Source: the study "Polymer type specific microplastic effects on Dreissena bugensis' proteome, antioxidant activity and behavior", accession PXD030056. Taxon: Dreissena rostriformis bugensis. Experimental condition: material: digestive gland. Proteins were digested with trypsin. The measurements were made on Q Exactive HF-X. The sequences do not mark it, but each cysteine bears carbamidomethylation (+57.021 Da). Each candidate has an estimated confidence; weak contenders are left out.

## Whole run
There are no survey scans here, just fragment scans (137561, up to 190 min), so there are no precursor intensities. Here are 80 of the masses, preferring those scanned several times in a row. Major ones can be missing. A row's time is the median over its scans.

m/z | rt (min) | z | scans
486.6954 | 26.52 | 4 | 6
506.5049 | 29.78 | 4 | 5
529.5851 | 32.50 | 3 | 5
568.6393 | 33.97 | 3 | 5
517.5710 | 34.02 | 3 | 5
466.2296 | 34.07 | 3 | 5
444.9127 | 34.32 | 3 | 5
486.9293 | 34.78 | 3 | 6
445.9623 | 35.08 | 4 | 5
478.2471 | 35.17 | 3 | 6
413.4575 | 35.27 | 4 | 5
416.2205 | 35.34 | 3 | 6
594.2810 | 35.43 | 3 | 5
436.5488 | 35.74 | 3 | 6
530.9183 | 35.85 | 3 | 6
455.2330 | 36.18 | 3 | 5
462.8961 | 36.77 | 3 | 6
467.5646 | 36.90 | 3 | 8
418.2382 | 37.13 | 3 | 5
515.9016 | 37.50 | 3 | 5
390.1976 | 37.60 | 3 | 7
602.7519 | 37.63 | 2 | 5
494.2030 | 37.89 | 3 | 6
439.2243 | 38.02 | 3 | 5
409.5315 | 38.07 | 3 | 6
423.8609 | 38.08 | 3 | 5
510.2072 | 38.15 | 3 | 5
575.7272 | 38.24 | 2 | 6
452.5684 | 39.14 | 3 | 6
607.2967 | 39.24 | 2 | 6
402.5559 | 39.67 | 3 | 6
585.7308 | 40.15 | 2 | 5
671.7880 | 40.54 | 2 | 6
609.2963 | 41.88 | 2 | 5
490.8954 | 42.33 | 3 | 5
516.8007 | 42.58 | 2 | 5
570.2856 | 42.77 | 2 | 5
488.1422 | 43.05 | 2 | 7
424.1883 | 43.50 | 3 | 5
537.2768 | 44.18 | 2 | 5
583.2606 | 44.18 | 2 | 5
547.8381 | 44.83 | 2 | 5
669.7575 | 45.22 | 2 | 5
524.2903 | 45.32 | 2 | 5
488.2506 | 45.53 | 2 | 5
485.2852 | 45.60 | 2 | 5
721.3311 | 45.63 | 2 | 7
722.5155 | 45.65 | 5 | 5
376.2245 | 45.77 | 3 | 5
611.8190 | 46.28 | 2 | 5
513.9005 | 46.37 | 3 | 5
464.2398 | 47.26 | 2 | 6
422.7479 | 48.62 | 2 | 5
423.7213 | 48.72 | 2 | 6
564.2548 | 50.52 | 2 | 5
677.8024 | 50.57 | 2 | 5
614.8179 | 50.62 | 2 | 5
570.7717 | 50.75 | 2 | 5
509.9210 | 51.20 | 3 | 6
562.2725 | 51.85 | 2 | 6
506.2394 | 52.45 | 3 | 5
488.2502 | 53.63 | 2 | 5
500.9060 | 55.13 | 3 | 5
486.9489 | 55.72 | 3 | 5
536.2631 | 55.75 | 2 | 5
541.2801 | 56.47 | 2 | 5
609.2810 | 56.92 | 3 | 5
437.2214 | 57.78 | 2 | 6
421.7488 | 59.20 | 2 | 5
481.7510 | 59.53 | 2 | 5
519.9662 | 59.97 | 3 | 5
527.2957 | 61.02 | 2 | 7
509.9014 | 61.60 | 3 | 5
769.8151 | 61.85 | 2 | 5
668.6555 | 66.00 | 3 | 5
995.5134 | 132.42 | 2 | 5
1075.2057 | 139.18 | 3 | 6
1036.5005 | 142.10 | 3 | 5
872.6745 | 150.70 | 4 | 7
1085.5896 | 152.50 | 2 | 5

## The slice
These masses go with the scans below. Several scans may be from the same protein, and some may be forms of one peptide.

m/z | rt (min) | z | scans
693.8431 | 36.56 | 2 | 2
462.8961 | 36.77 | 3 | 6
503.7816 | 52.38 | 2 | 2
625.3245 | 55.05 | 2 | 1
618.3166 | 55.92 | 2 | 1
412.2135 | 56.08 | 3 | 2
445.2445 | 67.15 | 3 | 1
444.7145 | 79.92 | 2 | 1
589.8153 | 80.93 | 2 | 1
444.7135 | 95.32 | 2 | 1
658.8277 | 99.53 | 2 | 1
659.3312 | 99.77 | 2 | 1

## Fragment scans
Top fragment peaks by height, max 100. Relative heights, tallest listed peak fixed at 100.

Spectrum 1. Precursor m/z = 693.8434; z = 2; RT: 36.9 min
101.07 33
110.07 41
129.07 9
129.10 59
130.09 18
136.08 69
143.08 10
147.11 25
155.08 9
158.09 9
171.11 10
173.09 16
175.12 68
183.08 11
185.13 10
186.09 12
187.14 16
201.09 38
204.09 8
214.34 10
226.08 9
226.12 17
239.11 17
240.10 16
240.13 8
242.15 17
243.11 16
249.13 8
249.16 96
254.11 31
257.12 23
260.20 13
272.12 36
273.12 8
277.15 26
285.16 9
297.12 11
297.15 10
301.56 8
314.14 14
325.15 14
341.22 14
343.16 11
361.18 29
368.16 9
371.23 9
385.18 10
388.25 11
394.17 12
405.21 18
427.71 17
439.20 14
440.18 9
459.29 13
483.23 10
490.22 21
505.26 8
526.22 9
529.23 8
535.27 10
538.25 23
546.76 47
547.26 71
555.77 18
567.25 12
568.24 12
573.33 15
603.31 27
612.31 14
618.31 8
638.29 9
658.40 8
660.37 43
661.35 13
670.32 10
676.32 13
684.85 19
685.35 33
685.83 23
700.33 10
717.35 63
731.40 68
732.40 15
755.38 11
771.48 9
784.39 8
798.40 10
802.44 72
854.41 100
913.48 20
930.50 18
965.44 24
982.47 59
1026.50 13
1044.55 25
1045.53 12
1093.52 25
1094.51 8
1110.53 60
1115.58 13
Matched peaks: y1+ (175.12) | y3+ (361.18) | y4+ (490.22) | y5+ (603.31) | y6+ (717.35) | y7+ (854.41) | y7++ (427.71) | y8+ (982.47) | y9+ (1110.53) | y9++ (555.77) | y10++ (612.31) | b2+ (277.15) | b3+ (405.21) | b8+ (1026.50) | y1-NH3+ (158.09) | y2-NH3+ (273.12) | y8-NH3+ (965.44) | y8-NH3++ (483.23) | y9-H2O++ (546.76) | y9-NH3++ (547.26) | a2+ (249.16) | int. IQ (242.15) | int. QQ (257.12) | Q immonium (101.07) | H immonium (110.07) | Y immonium (136.08)
Peptide: YIQQHNLEADR (prob. 0.99)
Source protein: Cathepsin propeptide inhibitor domain-containing protein (DPMN_033258, A0A9D4M5J8, Dreissena polymorpha)
Probable co-eluting peptide: EAAANNQDGKQLK (2+), giving y1+ (147.11) | b2+ (201.09) | y2+ (260.20) | b3+ (272.12) | b4+ (343.16) | y3+ (388.25) | y8+ (930.50) | y9+ (1044.55) | y10+ (1115.58)

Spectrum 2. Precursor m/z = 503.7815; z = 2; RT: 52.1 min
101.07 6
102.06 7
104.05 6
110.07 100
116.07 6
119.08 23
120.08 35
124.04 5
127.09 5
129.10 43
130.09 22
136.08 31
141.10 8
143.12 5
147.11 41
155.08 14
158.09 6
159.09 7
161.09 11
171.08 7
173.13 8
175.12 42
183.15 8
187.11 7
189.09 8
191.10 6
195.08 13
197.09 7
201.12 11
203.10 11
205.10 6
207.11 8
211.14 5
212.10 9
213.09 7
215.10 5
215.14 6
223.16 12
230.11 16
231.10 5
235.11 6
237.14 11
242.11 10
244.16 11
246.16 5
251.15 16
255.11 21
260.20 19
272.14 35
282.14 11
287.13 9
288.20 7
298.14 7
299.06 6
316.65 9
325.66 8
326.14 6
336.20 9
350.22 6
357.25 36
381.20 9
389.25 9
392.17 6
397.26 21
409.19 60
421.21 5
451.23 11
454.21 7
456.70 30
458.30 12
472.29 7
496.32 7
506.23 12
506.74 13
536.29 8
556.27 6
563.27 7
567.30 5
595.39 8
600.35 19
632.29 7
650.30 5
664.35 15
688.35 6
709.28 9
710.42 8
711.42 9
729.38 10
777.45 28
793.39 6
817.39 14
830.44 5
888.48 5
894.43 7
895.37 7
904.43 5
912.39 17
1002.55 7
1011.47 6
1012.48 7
Matched peaks: y1+ (147.11) | y2+ (260.20) | y3+ (357.25) | y4+ (458.30) | y7+ (777.45) | b2+ (230.11) | b3+ (287.13) | y1-H2O+ (129.10) | y1-NH3+ (130.09) | y8-NH3+ (888.48) | b2-H2O+ (212.10) | b2-NH3+ (213.09) | Q immonium (101.07) | Y immonium (136.08)
Peptide: TQGYVTPIK (prob. 0.99)
Source protein: Cathepsin propeptide inhibitor domain-containing protein (DPMN_033258, A0A9D4M5J8, Dreissena polymorpha)
Probable co-eluting peptide: DRHPGSFDIVHVK (3+), giving b2+ (272.14) | b3+ (409.19) | b5+ (563.27) | y5+ (595.39) | b6+ (650.30) | y6+ (710.42) | b8+ (912.39)

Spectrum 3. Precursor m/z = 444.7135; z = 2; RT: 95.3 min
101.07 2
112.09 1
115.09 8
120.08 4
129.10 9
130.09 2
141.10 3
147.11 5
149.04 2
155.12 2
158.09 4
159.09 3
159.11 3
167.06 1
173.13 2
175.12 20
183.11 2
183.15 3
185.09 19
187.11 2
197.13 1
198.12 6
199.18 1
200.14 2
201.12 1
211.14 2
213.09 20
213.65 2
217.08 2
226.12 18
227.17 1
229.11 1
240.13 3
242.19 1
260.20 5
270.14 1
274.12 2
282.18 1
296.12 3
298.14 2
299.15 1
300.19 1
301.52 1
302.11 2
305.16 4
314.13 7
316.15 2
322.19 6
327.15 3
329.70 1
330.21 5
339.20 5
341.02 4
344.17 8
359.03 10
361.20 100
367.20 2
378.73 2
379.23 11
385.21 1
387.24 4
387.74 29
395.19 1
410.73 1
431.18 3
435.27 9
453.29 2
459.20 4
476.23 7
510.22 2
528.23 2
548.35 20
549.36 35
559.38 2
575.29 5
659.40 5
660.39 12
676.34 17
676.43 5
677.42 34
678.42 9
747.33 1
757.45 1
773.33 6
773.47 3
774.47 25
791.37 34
Matched peaks: y1+ (175.12) | y2+ (361.20) | y3+ (476.23) | y4+ (575.29) | y5+ (676.34) | y6+ (791.37) | b2+ (213.09) | b3+ (314.13) | b5+ (528.23) | y1-NH3+ (158.09) | y2-NH3+ (344.17) | y3-NH3+ (459.20) | b3-H2O+ (296.12) | b4-H2O+ (395.19) | b5-H2O+ (510.22) | a2+ (185.09) | int. TV-CO (173.13) | int. TV-H2O (183.11) | int. TV (201.12) | int. DT (217.08) | int. DW-CO (274.12) | int. DTV-H2O (298.14) | int. DW (302.11) | int. DTV (316.15) | int. DTVD (431.18) | R-NH3 immonium (112.09) | W immonium (159.09)
Peptide: PDTVDWR (prob. 0.99)
Source protein: Cathepsin propeptide inhibitor domain-containing protein (DPMN_033258, A0A9D4M5J8, Dreissena polymorpha)

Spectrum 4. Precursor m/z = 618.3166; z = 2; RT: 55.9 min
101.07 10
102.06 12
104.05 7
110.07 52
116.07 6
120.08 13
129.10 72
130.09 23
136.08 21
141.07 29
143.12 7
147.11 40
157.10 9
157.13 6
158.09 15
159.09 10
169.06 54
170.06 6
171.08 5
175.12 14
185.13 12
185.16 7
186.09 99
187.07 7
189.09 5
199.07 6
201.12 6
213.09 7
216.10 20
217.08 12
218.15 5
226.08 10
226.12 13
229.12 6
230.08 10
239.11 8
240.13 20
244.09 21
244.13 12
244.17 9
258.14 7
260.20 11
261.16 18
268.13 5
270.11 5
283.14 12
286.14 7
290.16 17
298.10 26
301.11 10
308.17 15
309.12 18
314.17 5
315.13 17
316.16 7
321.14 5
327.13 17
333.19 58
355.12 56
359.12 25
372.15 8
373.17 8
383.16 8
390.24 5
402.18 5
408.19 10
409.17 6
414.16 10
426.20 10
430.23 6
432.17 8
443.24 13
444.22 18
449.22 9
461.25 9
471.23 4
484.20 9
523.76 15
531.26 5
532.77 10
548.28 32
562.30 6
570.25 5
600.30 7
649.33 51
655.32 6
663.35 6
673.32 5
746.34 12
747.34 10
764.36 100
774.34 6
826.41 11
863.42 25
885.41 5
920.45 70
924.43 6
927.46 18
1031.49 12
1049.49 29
Matched peaks: y1+ (147.11) | y2+ (261.16) | y4+ (449.22) | y5+ (562.30) | y6+ (663.35) | y7+ (826.41) | y8+ (927.46) | y9++ (532.77) | b3+ (308.17) | y1-H2O+ (129.10) | y1-NH3+ (130.09) | y2-NH3+ (244.13) | y9-H2O++ (523.76) | b3-H2O+ (290.16) | b6-H2O+ (655.32) | a2+ (143.12) | M immonium (104.05) | H immonium (110.07) | Y immonium (136.08)
Peptide: GLHTYTLGMNK isolated at M+1 (prob. 0.99)
Source protein: Cathepsin propeptide inhibitor domain-containing protein (DPMN_033258, A0A9D4M5J8, Dreissena polymorpha)

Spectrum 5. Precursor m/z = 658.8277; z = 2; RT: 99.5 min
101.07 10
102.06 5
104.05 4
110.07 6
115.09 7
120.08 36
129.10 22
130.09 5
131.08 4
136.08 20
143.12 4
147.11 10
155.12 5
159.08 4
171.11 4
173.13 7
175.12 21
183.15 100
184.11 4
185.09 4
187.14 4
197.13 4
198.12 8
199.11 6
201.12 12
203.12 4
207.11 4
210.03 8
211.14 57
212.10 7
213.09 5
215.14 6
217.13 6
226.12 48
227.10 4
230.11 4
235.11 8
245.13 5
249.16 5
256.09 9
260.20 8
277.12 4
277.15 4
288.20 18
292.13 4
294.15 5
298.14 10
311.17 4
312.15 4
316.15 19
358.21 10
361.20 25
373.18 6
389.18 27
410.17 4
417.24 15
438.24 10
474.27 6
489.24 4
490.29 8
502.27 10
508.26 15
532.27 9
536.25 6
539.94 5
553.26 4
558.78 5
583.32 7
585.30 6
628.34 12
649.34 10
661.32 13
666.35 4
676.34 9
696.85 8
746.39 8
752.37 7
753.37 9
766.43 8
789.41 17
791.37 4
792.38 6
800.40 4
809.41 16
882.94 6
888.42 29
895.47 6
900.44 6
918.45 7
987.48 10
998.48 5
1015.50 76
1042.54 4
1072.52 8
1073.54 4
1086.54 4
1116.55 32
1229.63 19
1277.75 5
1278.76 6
Relative to scan 3, this peptide measures about 428.23 Da heavier. The peaks in common include scan 3's y1+, y2+, y5+ and y6+.
Matched peaks: y1+ (175.12) | y2+ (361.20) | y5+ (676.34) | y6+ (791.37) | y7+ (888.42) | b2+ (201.12) | b3+ (316.15) | b3-H2O+ (298.14) | a2+ (173.13)
Peptide: LSDLPDTVDWR (prob. 0.99)
Source protein: Cathepsin propeptide inhibitor domain-containing protein (DPMN_033258, A0A9D4M5J8, Dreissena polymorpha)

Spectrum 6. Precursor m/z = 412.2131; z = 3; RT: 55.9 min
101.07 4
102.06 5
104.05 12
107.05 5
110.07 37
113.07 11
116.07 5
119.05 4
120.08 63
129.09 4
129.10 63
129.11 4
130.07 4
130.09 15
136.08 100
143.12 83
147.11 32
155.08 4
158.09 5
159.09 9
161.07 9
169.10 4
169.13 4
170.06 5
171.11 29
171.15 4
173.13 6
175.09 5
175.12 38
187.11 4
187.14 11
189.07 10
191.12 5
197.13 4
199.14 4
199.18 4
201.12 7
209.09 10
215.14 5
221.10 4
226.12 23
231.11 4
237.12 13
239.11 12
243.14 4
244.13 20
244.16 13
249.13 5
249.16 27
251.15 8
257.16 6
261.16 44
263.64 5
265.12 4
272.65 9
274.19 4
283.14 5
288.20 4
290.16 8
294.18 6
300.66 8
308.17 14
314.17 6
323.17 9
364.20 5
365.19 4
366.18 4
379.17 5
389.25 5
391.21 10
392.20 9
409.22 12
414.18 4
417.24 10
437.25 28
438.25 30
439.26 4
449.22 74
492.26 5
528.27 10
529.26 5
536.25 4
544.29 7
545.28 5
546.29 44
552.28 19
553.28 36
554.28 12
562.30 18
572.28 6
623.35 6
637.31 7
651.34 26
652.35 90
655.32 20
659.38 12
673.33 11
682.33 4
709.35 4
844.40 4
Matched peaks: y1+ (147.11) | y2+ (261.16) | y3+ (392.20) | y4+ (449.22) | y5+ (562.30) | b2+ (171.11) | b3+ (308.17) | b4+ (409.22) | b5+ (572.28) | b6+ (673.33) | y1-H2O+ (129.10) | y1-NH3+ (130.09) | y2-H2O+ (243.14) | y2-NH3+ (244.13) | y5-NH3+ (545.28) | y6-H2O++ (323.17) | b3-H2O+ (290.16) | b4-H2O+ (391.21) | b5-H2O+ (554.28) | b6-H2O+ (655.32) | b10-NH3++ (536.25) | a2+ (143.12) | a5+ (544.29) | M immonium (104.05) | H immonium (110.07) | Y immonium (136.08)
Peptide: GLHTYTLGMNK (prob. 0.99)
Source protein: Cathepsin propeptide inhibitor domain-containing protein (DPMN_033258, A0A9D4M5J8, Dreissena polymorpha)

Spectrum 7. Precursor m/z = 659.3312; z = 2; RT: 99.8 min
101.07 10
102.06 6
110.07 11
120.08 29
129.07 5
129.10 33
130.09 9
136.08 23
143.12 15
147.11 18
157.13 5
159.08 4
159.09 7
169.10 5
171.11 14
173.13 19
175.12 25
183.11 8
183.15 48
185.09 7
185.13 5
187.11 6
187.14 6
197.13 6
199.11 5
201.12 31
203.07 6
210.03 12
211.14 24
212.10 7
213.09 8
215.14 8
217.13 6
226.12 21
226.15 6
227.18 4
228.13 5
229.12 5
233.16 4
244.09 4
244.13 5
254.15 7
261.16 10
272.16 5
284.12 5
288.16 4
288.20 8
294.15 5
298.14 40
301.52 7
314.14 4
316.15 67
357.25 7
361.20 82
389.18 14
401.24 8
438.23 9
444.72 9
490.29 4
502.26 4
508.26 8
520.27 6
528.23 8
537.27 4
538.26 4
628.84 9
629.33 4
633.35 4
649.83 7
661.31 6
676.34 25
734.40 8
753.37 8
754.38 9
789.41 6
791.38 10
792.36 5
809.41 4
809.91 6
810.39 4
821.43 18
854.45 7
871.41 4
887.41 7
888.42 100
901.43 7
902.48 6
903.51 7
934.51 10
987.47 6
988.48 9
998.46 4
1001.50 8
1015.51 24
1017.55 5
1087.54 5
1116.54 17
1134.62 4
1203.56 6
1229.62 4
Matched peaks: y1+ (175.12) | y2+ (361.20) | y5+ (676.34) | y6+ (791.38) | y7+ (888.42) | y7++ (444.72) | y8+ (1001.50) | y9+ (1116.54) | y10+ (1203.56) | b2+ (201.12) | b3+ (316.15) | b2-H2O+ (183.11) | b3-H2O+ (298.14) | a2+ (173.13) | a3+ (288.16) | int. PDT (314.14) | int. PDTVD (528.23) | W immonium (159.09)
Peptide: LSDLPDTVDWR isolated at M+1 (prob. 0.99)
Source protein: Cathepsin propeptide inhibitor domain-containing protein (DPMN_033258, A0A9D4M5J8, Dreissena polymorpha)

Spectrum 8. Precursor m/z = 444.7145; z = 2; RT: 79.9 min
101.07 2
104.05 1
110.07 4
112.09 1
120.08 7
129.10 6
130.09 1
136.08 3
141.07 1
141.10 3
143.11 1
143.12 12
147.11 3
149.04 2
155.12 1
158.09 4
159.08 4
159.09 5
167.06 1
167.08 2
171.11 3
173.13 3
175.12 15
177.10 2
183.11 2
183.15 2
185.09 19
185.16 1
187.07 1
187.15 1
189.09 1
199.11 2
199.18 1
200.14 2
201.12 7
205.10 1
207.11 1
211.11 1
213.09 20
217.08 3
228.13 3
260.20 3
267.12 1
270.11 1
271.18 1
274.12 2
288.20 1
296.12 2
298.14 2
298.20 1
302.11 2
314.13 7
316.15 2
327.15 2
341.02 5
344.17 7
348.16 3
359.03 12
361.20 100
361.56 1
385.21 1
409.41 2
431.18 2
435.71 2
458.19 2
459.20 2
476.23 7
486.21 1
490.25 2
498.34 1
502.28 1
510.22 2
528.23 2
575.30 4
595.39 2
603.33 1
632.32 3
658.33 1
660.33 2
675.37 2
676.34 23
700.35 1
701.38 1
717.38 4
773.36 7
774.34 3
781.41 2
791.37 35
The same precursor as scan 3, but 15 min earlier. Recurring here: that scan's b3+, b5+, y1+, y2+, y3+, y4+, y5+ and y6+.
Matched peaks: y1+ (175.12) | y2+ (361.20) | y3+ (476.23) | y4+ (575.30) | y5+ (676.34) | y6+ (791.37) | b2+ (213.09) | b3+ (314.13) | b5+ (528.23) | y1-NH3+ (158.09) | y2-NH3+ (344.17) | y3-NH3+ (459.20) | y5-H2O+ (658.33) | y6-H2O+ (773.36) | y6-NH3+ (774.34) | b3-H2O+ (296.12) | b5-H2O+ (510.22) | a2+ (185.09) | precursor-H2O++ (435.71) | int. TV-CO (173.13) | int. TV-H2O (183.11) | int. DT-CO (189.09) | int. TV (201.12) | int. DT (217.08) | int. DW-CO (274.12) | int. DTV-H2O (298.14) | int. DW (302.11) | int. DTV (316.15) | int. DTVD (431.18) | R-NH3 immonium (112.09) | W immonium (159.09)
Peptide: PDTVDWR (prob. 0.99)
Source protein: Cathepsin propeptide inhibitor domain-containing protein (DPMN_033258, A0A9D4M5J8, Dreissena polymorpha)

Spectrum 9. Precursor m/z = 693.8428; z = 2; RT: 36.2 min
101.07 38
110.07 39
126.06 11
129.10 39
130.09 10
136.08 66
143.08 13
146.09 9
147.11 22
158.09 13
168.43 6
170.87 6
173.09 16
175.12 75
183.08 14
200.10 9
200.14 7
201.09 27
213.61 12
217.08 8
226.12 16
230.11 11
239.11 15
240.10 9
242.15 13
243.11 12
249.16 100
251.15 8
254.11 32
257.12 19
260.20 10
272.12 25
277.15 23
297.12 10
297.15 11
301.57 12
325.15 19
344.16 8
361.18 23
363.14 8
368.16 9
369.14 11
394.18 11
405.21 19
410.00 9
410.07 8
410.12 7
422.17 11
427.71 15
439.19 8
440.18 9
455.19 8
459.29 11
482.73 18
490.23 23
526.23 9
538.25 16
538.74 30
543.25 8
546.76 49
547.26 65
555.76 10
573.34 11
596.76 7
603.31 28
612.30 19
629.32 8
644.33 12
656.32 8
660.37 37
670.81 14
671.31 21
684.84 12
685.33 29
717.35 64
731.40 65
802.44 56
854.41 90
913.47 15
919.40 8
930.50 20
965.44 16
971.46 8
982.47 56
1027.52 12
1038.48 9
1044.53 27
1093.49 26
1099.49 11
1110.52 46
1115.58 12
Same precursor as scan 1. Shared peaks include scan 1's y5+, y6+, y7+, y7++, y8+, y9+, y9++ and y10++.
Matched peaks: y1+ (175.12) | y3+ (361.18) | y4+ (490.23) | y5+ (603.31) | y6+ (717.35) | y7+ (854.41) | y7++ (427.71) | y8+ (982.47) | y9+ (1110.52) | y9++ (555.76) | y10++ (612.30) | b2+ (277.15) | b3+ (405.21) | y1-NH3+ (158.09) | y3-NH3+ (344.16) | y8-NH3+ (965.44) | y8-H2O++ (482.73) | y9-NH3+ (1093.49) | y9-H2O++ (546.76) | y9-NH3++ (547.26) | a2+ (249.16) | precursor-H2O++ (684.84) | precursor-NH3++ (685.33) | int. EA-CO (173.09) | int. EA-H2O (183.08) | int. EA (201.09) | int. IQ (242.15) | int. QQ (257.12) | Q immonium (101.07) | H immonium (110.07) | Y immonium (136.08)
Peptide: YIQQHNLEADR (prob. 0.99)
Source protein: Cathepsin propeptide inhibitor domain-containing protein (DPMN_033258, A0A9D4M5J8, Dreissena polymorpha)

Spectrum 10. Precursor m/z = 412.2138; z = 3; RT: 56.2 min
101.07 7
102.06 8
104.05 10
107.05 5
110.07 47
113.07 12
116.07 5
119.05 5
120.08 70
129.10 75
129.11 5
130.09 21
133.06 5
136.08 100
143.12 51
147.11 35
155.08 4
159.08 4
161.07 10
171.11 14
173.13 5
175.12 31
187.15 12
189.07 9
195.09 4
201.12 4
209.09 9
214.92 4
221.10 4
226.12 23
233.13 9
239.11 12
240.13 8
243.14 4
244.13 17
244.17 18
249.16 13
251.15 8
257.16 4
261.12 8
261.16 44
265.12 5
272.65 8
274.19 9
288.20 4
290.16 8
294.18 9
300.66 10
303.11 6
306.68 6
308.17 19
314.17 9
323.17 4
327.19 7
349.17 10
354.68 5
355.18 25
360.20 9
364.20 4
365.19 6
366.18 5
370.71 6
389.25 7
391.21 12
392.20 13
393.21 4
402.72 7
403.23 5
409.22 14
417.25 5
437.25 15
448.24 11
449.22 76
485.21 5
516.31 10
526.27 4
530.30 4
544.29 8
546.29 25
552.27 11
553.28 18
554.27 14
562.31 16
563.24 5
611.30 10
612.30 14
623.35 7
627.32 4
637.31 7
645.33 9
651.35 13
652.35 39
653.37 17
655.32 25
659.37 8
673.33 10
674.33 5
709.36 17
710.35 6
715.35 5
The same precursor as scan 6 and at about the same time. Recurring here: that scan's b3+, b4+, b6+, y1+, y2+, y3+, y4+ and y5+.
Matched peaks: y1+ (147.11) | y2+ (261.16) | y3+ (392.20) | y4+ (449.22) | y5+ (562.31) | b2+ (171.11) | b3+ (308.17) | b4+ (409.22) | b6+ (673.33) | y1-H2O+ (129.10) | y1-NH3+ (130.09) | y2-H2O+ (243.14) | y2-NH3+ (244.13) | y6-H2O+ (645.33) | y6-H2O++ (323.17) | b3-H2O+ (290.16) | b4-H2O+ (391.21) | b5-H2O+ (554.27) | b6-H2O+ (655.32) | a2+ (143.12) | int. GMN (303.11) | M immonium (104.05) | H immonium (110.07) | Y immonium (136.08)
Peptide: GLHTYTLGMNK (prob. 0.99)
Source protein: Cathepsin propeptide inhibitor domain-containing protein (DPMN_033258, A0A9D4M5J8, Dreissena polymorpha)

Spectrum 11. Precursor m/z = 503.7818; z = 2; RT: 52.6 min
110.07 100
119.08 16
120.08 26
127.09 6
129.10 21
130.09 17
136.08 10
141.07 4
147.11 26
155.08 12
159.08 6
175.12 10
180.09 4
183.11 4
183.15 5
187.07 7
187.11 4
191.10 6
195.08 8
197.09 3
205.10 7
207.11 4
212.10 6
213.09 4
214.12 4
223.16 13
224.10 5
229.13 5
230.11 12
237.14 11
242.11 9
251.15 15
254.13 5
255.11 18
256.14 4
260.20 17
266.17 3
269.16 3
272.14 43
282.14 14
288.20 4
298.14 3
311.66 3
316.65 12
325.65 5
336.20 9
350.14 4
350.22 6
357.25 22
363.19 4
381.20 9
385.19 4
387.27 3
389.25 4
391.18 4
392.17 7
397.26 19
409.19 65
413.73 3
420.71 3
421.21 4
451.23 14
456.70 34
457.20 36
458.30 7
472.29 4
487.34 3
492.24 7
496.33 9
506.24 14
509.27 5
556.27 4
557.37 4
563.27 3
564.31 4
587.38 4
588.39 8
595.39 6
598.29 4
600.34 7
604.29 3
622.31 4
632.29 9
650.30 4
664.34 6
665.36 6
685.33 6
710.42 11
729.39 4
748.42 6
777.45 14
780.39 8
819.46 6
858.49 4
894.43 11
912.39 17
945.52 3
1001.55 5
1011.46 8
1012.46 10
The same precursor as scan 2 and at about the same time. The peaks in common include that scan's b2+, y1+, y2+, y3+, y4+ and y7+.
Matched peaks: y1+ (147.11) | y2+ (260.20) | y3+ (357.25) | y4+ (458.30) | y5+ (557.37) | y7+ (777.45) | b2+ (230.11) | y1-H2O+ (129.10) | y1-NH3+ (130.09) | b2-H2O+ (212.10) | b2-NH3+ (213.09) | Y immonium (136.08)
Peptide: TQGYVTPIK (prob. 0.90)
Source protein: Cathepsin propeptide inhibitor domain-containing protein (DPMN_033258, A0A9D4M5J8, Dreissena polymorpha)
Probable co-eluting peptide: DRHPGSFDIVHVK (3+), giving b2+ (272.14) | b3+ (409.19) | b5+ (563.27) | y5+ (595.39) | b6+ (650.30) | y6+ (710.42) | b8+ (912.39) | y9+ (1001.55)

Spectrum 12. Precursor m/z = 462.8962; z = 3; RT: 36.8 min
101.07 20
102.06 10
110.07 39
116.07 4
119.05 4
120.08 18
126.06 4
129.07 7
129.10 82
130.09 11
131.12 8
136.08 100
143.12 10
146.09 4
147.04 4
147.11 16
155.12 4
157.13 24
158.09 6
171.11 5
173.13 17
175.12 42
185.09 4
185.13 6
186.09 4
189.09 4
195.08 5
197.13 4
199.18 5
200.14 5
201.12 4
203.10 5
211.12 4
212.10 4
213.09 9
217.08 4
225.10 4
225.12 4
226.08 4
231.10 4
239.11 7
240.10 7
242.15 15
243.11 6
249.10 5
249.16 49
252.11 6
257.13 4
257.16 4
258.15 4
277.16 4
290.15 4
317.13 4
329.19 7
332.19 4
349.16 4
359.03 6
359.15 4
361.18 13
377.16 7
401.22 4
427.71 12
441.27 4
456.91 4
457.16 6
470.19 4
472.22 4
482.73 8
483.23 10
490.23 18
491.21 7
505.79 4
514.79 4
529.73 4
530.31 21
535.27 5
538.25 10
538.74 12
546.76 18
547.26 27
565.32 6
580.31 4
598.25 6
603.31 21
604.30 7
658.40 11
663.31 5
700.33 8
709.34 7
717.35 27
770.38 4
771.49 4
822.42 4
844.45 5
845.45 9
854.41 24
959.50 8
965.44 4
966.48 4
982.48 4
Same neutral mass as scan 9, in a different charge state. Recurring here: that scan's y1+, y3+, y4+, y5+, y6+, y7+, y7++ and y8+.
Matched peaks: y1+ (175.12) | y2+ (290.15) | y3+ (361.18) | y4+ (490.23) | y5+ (603.31) | y6+ (717.35) | y7+ (854.41) | y7++ (427.71) | y8+ (982.48) | b2+ (277.16) | y1-NH3+ (158.09) | y4-H2O+ (472.22) | y6-NH3+ (700.33) | y8-NH3+ (965.44) | y8-H2O++ (482.73) | y8-NH3++ (483.23) | y9-H2O++ (546.76) | y9-NH3++ (547.26) | a2+ (249.16) | int. IQ (242.15) | int. HN (252.11) | int. QQ (257.13) | Q immonium (101.07) | E immonium (102.06) | H immonium (110.07) | Y immonium (136.08)
Peptide: YIQQHNLEADR (prob. 0.99)
Source protein: Cathepsin propeptide inhibitor domain-containing protein (DPMN_033258, A0A9D4M5J8, Dreissena polymorpha)

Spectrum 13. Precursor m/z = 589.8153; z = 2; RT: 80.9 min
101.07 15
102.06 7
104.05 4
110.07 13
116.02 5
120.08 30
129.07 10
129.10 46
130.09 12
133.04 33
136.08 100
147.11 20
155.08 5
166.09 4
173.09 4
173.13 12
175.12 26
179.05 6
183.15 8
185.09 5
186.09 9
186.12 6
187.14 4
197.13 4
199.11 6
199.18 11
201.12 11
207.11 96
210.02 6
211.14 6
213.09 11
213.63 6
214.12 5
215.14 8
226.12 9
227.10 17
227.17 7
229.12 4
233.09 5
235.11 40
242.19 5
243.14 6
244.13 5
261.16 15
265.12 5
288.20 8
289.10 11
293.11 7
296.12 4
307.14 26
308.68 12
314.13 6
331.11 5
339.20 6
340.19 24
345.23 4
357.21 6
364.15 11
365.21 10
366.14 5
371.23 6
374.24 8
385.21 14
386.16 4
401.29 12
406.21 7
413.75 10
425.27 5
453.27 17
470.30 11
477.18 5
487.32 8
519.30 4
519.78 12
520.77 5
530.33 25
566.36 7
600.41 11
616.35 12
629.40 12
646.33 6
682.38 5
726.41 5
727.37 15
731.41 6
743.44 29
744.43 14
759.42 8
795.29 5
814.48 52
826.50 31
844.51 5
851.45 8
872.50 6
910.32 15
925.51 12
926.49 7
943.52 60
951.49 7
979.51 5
Matched peaks: y1+ (175.12) | y2+ (288.20) | y3+ (401.29) | y4+ (530.33) | y5+ (629.40) | y6+ (743.44) | y7+ (814.48) | y8+ (943.52) | b2+ (235.11) | b3+ (364.15) | y6-NH3+ (726.41) | y8-H2O+ (925.51) | y8-NH3+ (926.49) | a2+ (207.11) | E immonium (102.06) | Y immonium (136.08)
Peptide: AYEANVELLR isolated at M+1 (prob. 0.99)
Source protein: Cathepsin propeptide inhibitor domain-containing protein (DPMN_033258, A0A9D4M5J8, Dreissena polymorpha)

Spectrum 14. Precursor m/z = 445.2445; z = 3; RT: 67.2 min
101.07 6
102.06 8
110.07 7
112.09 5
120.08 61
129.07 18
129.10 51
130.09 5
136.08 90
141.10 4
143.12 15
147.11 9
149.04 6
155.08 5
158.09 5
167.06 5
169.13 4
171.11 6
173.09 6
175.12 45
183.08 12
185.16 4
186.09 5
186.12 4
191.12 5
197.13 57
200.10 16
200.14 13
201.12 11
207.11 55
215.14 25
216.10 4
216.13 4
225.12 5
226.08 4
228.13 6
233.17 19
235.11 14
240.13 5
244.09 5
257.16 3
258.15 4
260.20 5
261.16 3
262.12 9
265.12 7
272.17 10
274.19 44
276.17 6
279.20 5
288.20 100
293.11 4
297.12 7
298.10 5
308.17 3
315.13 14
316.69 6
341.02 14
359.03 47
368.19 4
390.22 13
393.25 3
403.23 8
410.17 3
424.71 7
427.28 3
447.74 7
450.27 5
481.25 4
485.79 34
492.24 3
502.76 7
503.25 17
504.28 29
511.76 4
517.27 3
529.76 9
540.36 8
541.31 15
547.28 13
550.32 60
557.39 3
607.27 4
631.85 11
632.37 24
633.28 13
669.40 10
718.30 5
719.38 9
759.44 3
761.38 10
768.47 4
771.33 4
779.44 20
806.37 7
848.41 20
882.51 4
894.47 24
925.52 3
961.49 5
Matched peaks: y1+ (175.12) | y4+ (557.39) | y4++ (279.20) | y6++ (393.25) | y7++ (450.27) | y8++ (485.79) | y9++ (550.32) | y10++ (631.85) | b2+ (235.11) | y1-NH3+ (158.09) | y3-NH3+ (427.28) | y4-NH3+ (540.36) | y5-NH3+ (669.40) | y6-NH3+ (768.47) | y7-NH3+ (882.51) | y9-H2O++ (541.31) | a2+ (207.11) | int. EAN-H2O (297.12) | int. EAN (315.13) | E immonium (102.06) | R-NH3 immonium (112.09) | Y immonium (136.08)
Peptide: AYEANVELLRR (prob. 0.99)
Source protein: Cathepsin propeptide inhibitor domain-containing protein (DPMN_033258, A0A9D4M5J8, Dreissena polymorpha)
Probable co-eluting peptide: EIAQDFKTDLR (3+), giving y2+ (288.20) | y3+ (403.23) | y4+ (504.28) | y6+ (779.44) | y7+ (894.47)

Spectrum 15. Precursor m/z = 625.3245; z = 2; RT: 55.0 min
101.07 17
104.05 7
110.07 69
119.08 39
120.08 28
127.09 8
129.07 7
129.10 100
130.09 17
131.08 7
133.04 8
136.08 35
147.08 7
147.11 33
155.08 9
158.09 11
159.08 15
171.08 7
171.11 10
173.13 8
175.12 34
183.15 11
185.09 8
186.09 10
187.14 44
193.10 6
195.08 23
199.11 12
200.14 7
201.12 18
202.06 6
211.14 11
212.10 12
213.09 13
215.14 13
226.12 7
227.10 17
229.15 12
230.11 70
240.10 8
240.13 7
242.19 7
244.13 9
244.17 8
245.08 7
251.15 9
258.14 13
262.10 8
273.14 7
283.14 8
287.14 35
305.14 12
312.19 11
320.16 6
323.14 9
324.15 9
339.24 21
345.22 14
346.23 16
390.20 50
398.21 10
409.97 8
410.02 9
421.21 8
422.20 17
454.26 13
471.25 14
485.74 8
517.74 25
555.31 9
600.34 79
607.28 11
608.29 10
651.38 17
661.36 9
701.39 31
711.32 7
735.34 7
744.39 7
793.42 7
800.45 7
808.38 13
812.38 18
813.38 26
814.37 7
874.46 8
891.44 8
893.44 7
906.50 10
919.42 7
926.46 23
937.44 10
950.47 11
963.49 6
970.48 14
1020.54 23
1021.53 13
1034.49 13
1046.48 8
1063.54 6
Relative to scan 11, this peptide measures about 243.09 Da heavier. Shared peaks include that scan's b2+. Moved by the same mass: that scan's y1+ to 390.20 (y3+ here), y3+ to 600.34 (y5+ here), y4+ to 701.39 (y6+ here), y5+ to 800.45 (y7+ here), y7+ to 1020.54 (y9+ here).
Matched peaks: y1+ (147.08) | y2+ (262.10) | y3+ (390.20) | y5+ (600.34) | y6+ (701.39) | y7+ (800.45) | y9+ (1020.54) | b2+ (230.11) | b3+ (287.14) | y1-H2O+ (129.07) | y2-NH3+ (245.08) | b2-H2O+ (212.10) | b2-NH3+ (213.09) | int. TPI (312.19) | int. GYV (320.16) | int. PIK (339.24) | int. GYVT (421.21) | int. PIKD (454.26) | Q immonium (101.07) | Y immonium (136.08)
Peptide: TQGYVTPIKDQ (prob. 0.99)
Source protein: Cathepsin propeptide inhibitor domain-containing protein (DPMN_033258, A0A9D4M5J8, Dreissena polymorpha)

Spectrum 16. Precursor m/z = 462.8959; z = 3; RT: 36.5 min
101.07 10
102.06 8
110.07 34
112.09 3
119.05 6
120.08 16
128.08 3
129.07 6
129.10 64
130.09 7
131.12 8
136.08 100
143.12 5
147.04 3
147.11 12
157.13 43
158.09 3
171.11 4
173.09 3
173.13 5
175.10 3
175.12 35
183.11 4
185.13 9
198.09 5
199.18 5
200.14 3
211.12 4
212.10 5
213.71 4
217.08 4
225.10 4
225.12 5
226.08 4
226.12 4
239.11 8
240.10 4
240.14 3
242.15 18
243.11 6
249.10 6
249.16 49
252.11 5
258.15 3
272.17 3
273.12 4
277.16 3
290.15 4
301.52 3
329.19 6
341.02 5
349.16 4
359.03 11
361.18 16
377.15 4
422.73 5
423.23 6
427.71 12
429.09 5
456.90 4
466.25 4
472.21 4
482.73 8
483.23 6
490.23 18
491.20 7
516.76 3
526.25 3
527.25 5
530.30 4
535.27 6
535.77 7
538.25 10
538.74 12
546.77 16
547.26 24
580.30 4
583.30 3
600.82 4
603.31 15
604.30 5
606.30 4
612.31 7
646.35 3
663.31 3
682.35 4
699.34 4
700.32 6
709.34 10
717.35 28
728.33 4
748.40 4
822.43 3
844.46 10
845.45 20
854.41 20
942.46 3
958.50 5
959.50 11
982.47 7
Same precursor as scan 12 and at about the same time. The peaks in common include scan 12's y2+, y3+, y4+, y5+, y6+, y7+, y7++ and y8+.
Matched peaks: y1+ (175.12) | y2+ (290.15) | y3+ (361.18) | y4+ (490.23) | y5+ (603.31) | y6+ (717.35) | y7+ (854.41) | y7++ (427.71) | y8+ (982.47) | y10++ (612.31) | b2+ (277.16) | y1-NH3+ (158.09) | y2-NH3+ (273.12) | y4-H2O+ (472.21) | y6-H2O+ (699.34) | y6-NH3+ (700.32) | y8-H2O++ (482.73) | y8-NH3++ (483.23) | y9-H2O++ (546.77) | y9-NH3++ (547.26) | a2+ (249.16) | int. IQ (242.15) | int. HN (252.11) | Q immonium (101.07) | E immonium (102.06) | H immonium (110.07) | R-NH3 immonium (112.09) | Y immonium (136.08)
Peptide: YIQQHNLEADR (prob. 0.99)
Source protein: Cathepsin propeptide inhibitor domain-containing protein (DPMN_033258, A0A9D4M5J8, Dreissena polymorpha)

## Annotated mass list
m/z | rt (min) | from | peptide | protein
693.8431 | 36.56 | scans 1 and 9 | YIQQHNLEADR | Cathepsin propeptide inhibitor domain-containing protein (A0A9D4M5J8)
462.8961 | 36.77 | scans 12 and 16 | YIQQHNLEADR | Cathepsin propeptide inhibitor domain-containing protein (A0A9D4M5J8)
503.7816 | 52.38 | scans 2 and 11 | TQGYVTPIK | Cathepsin propeptide inhibitor domain-containing protein (A0A9D4M5J8)
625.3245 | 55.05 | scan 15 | TQGYVTPIKDQ | Cathepsin propeptide inhibitor domain-containing protein (A0A9D4M5J8)
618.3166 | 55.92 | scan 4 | GLHTYTLGMNK isolated at M+1 | Cathepsin propeptide inhibitor domain-containing protein (A0A9D4M5J8)
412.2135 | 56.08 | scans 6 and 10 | GLHTYTLGMNK | Cathepsin propeptide inhibitor domain-containing protein (A0A9D4M5J8)
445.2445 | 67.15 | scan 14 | AYEANVELLRR | Cathepsin propeptide inhibitor domain-containing protein (A0A9D4M5J8)
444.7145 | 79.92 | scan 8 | PDTVDWR | Cathepsin propeptide inhibitor domain-containing protein (A0A9D4M5J8)
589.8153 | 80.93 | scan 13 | AYEANVELLR isolated at M+1 | Cathepsin propeptide inhibitor domain-containing protein (A0A9D4M5J8)
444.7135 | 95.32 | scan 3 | PDTVDWR | Cathepsin propeptide inhibitor domain-containing protein (A0A9D4M5J8)
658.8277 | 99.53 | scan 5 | LSDLPDTVDWR | Cathepsin propeptide inhibitor domain-containing protein (A0A9D4M5J8)
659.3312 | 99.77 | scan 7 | LSDLPDTVDWR isolated at M+1 | Cathepsin propeptide inhibitor domain-containing protein (A0A9D4M5J8)

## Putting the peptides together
- Scans 1, 2, 3, 4, 5, 6, 7, 8, 9, 10, 11, 12, 13, 14, 15 and 16: 8 peptides of Cathepsin propeptide inhibitor domain-containing protein (DPMN_033258, A0A9D4M5J8, Dreissena polymorpha). These scans cover residues 35-45, 54-75 and 115-136 of its 161 residues.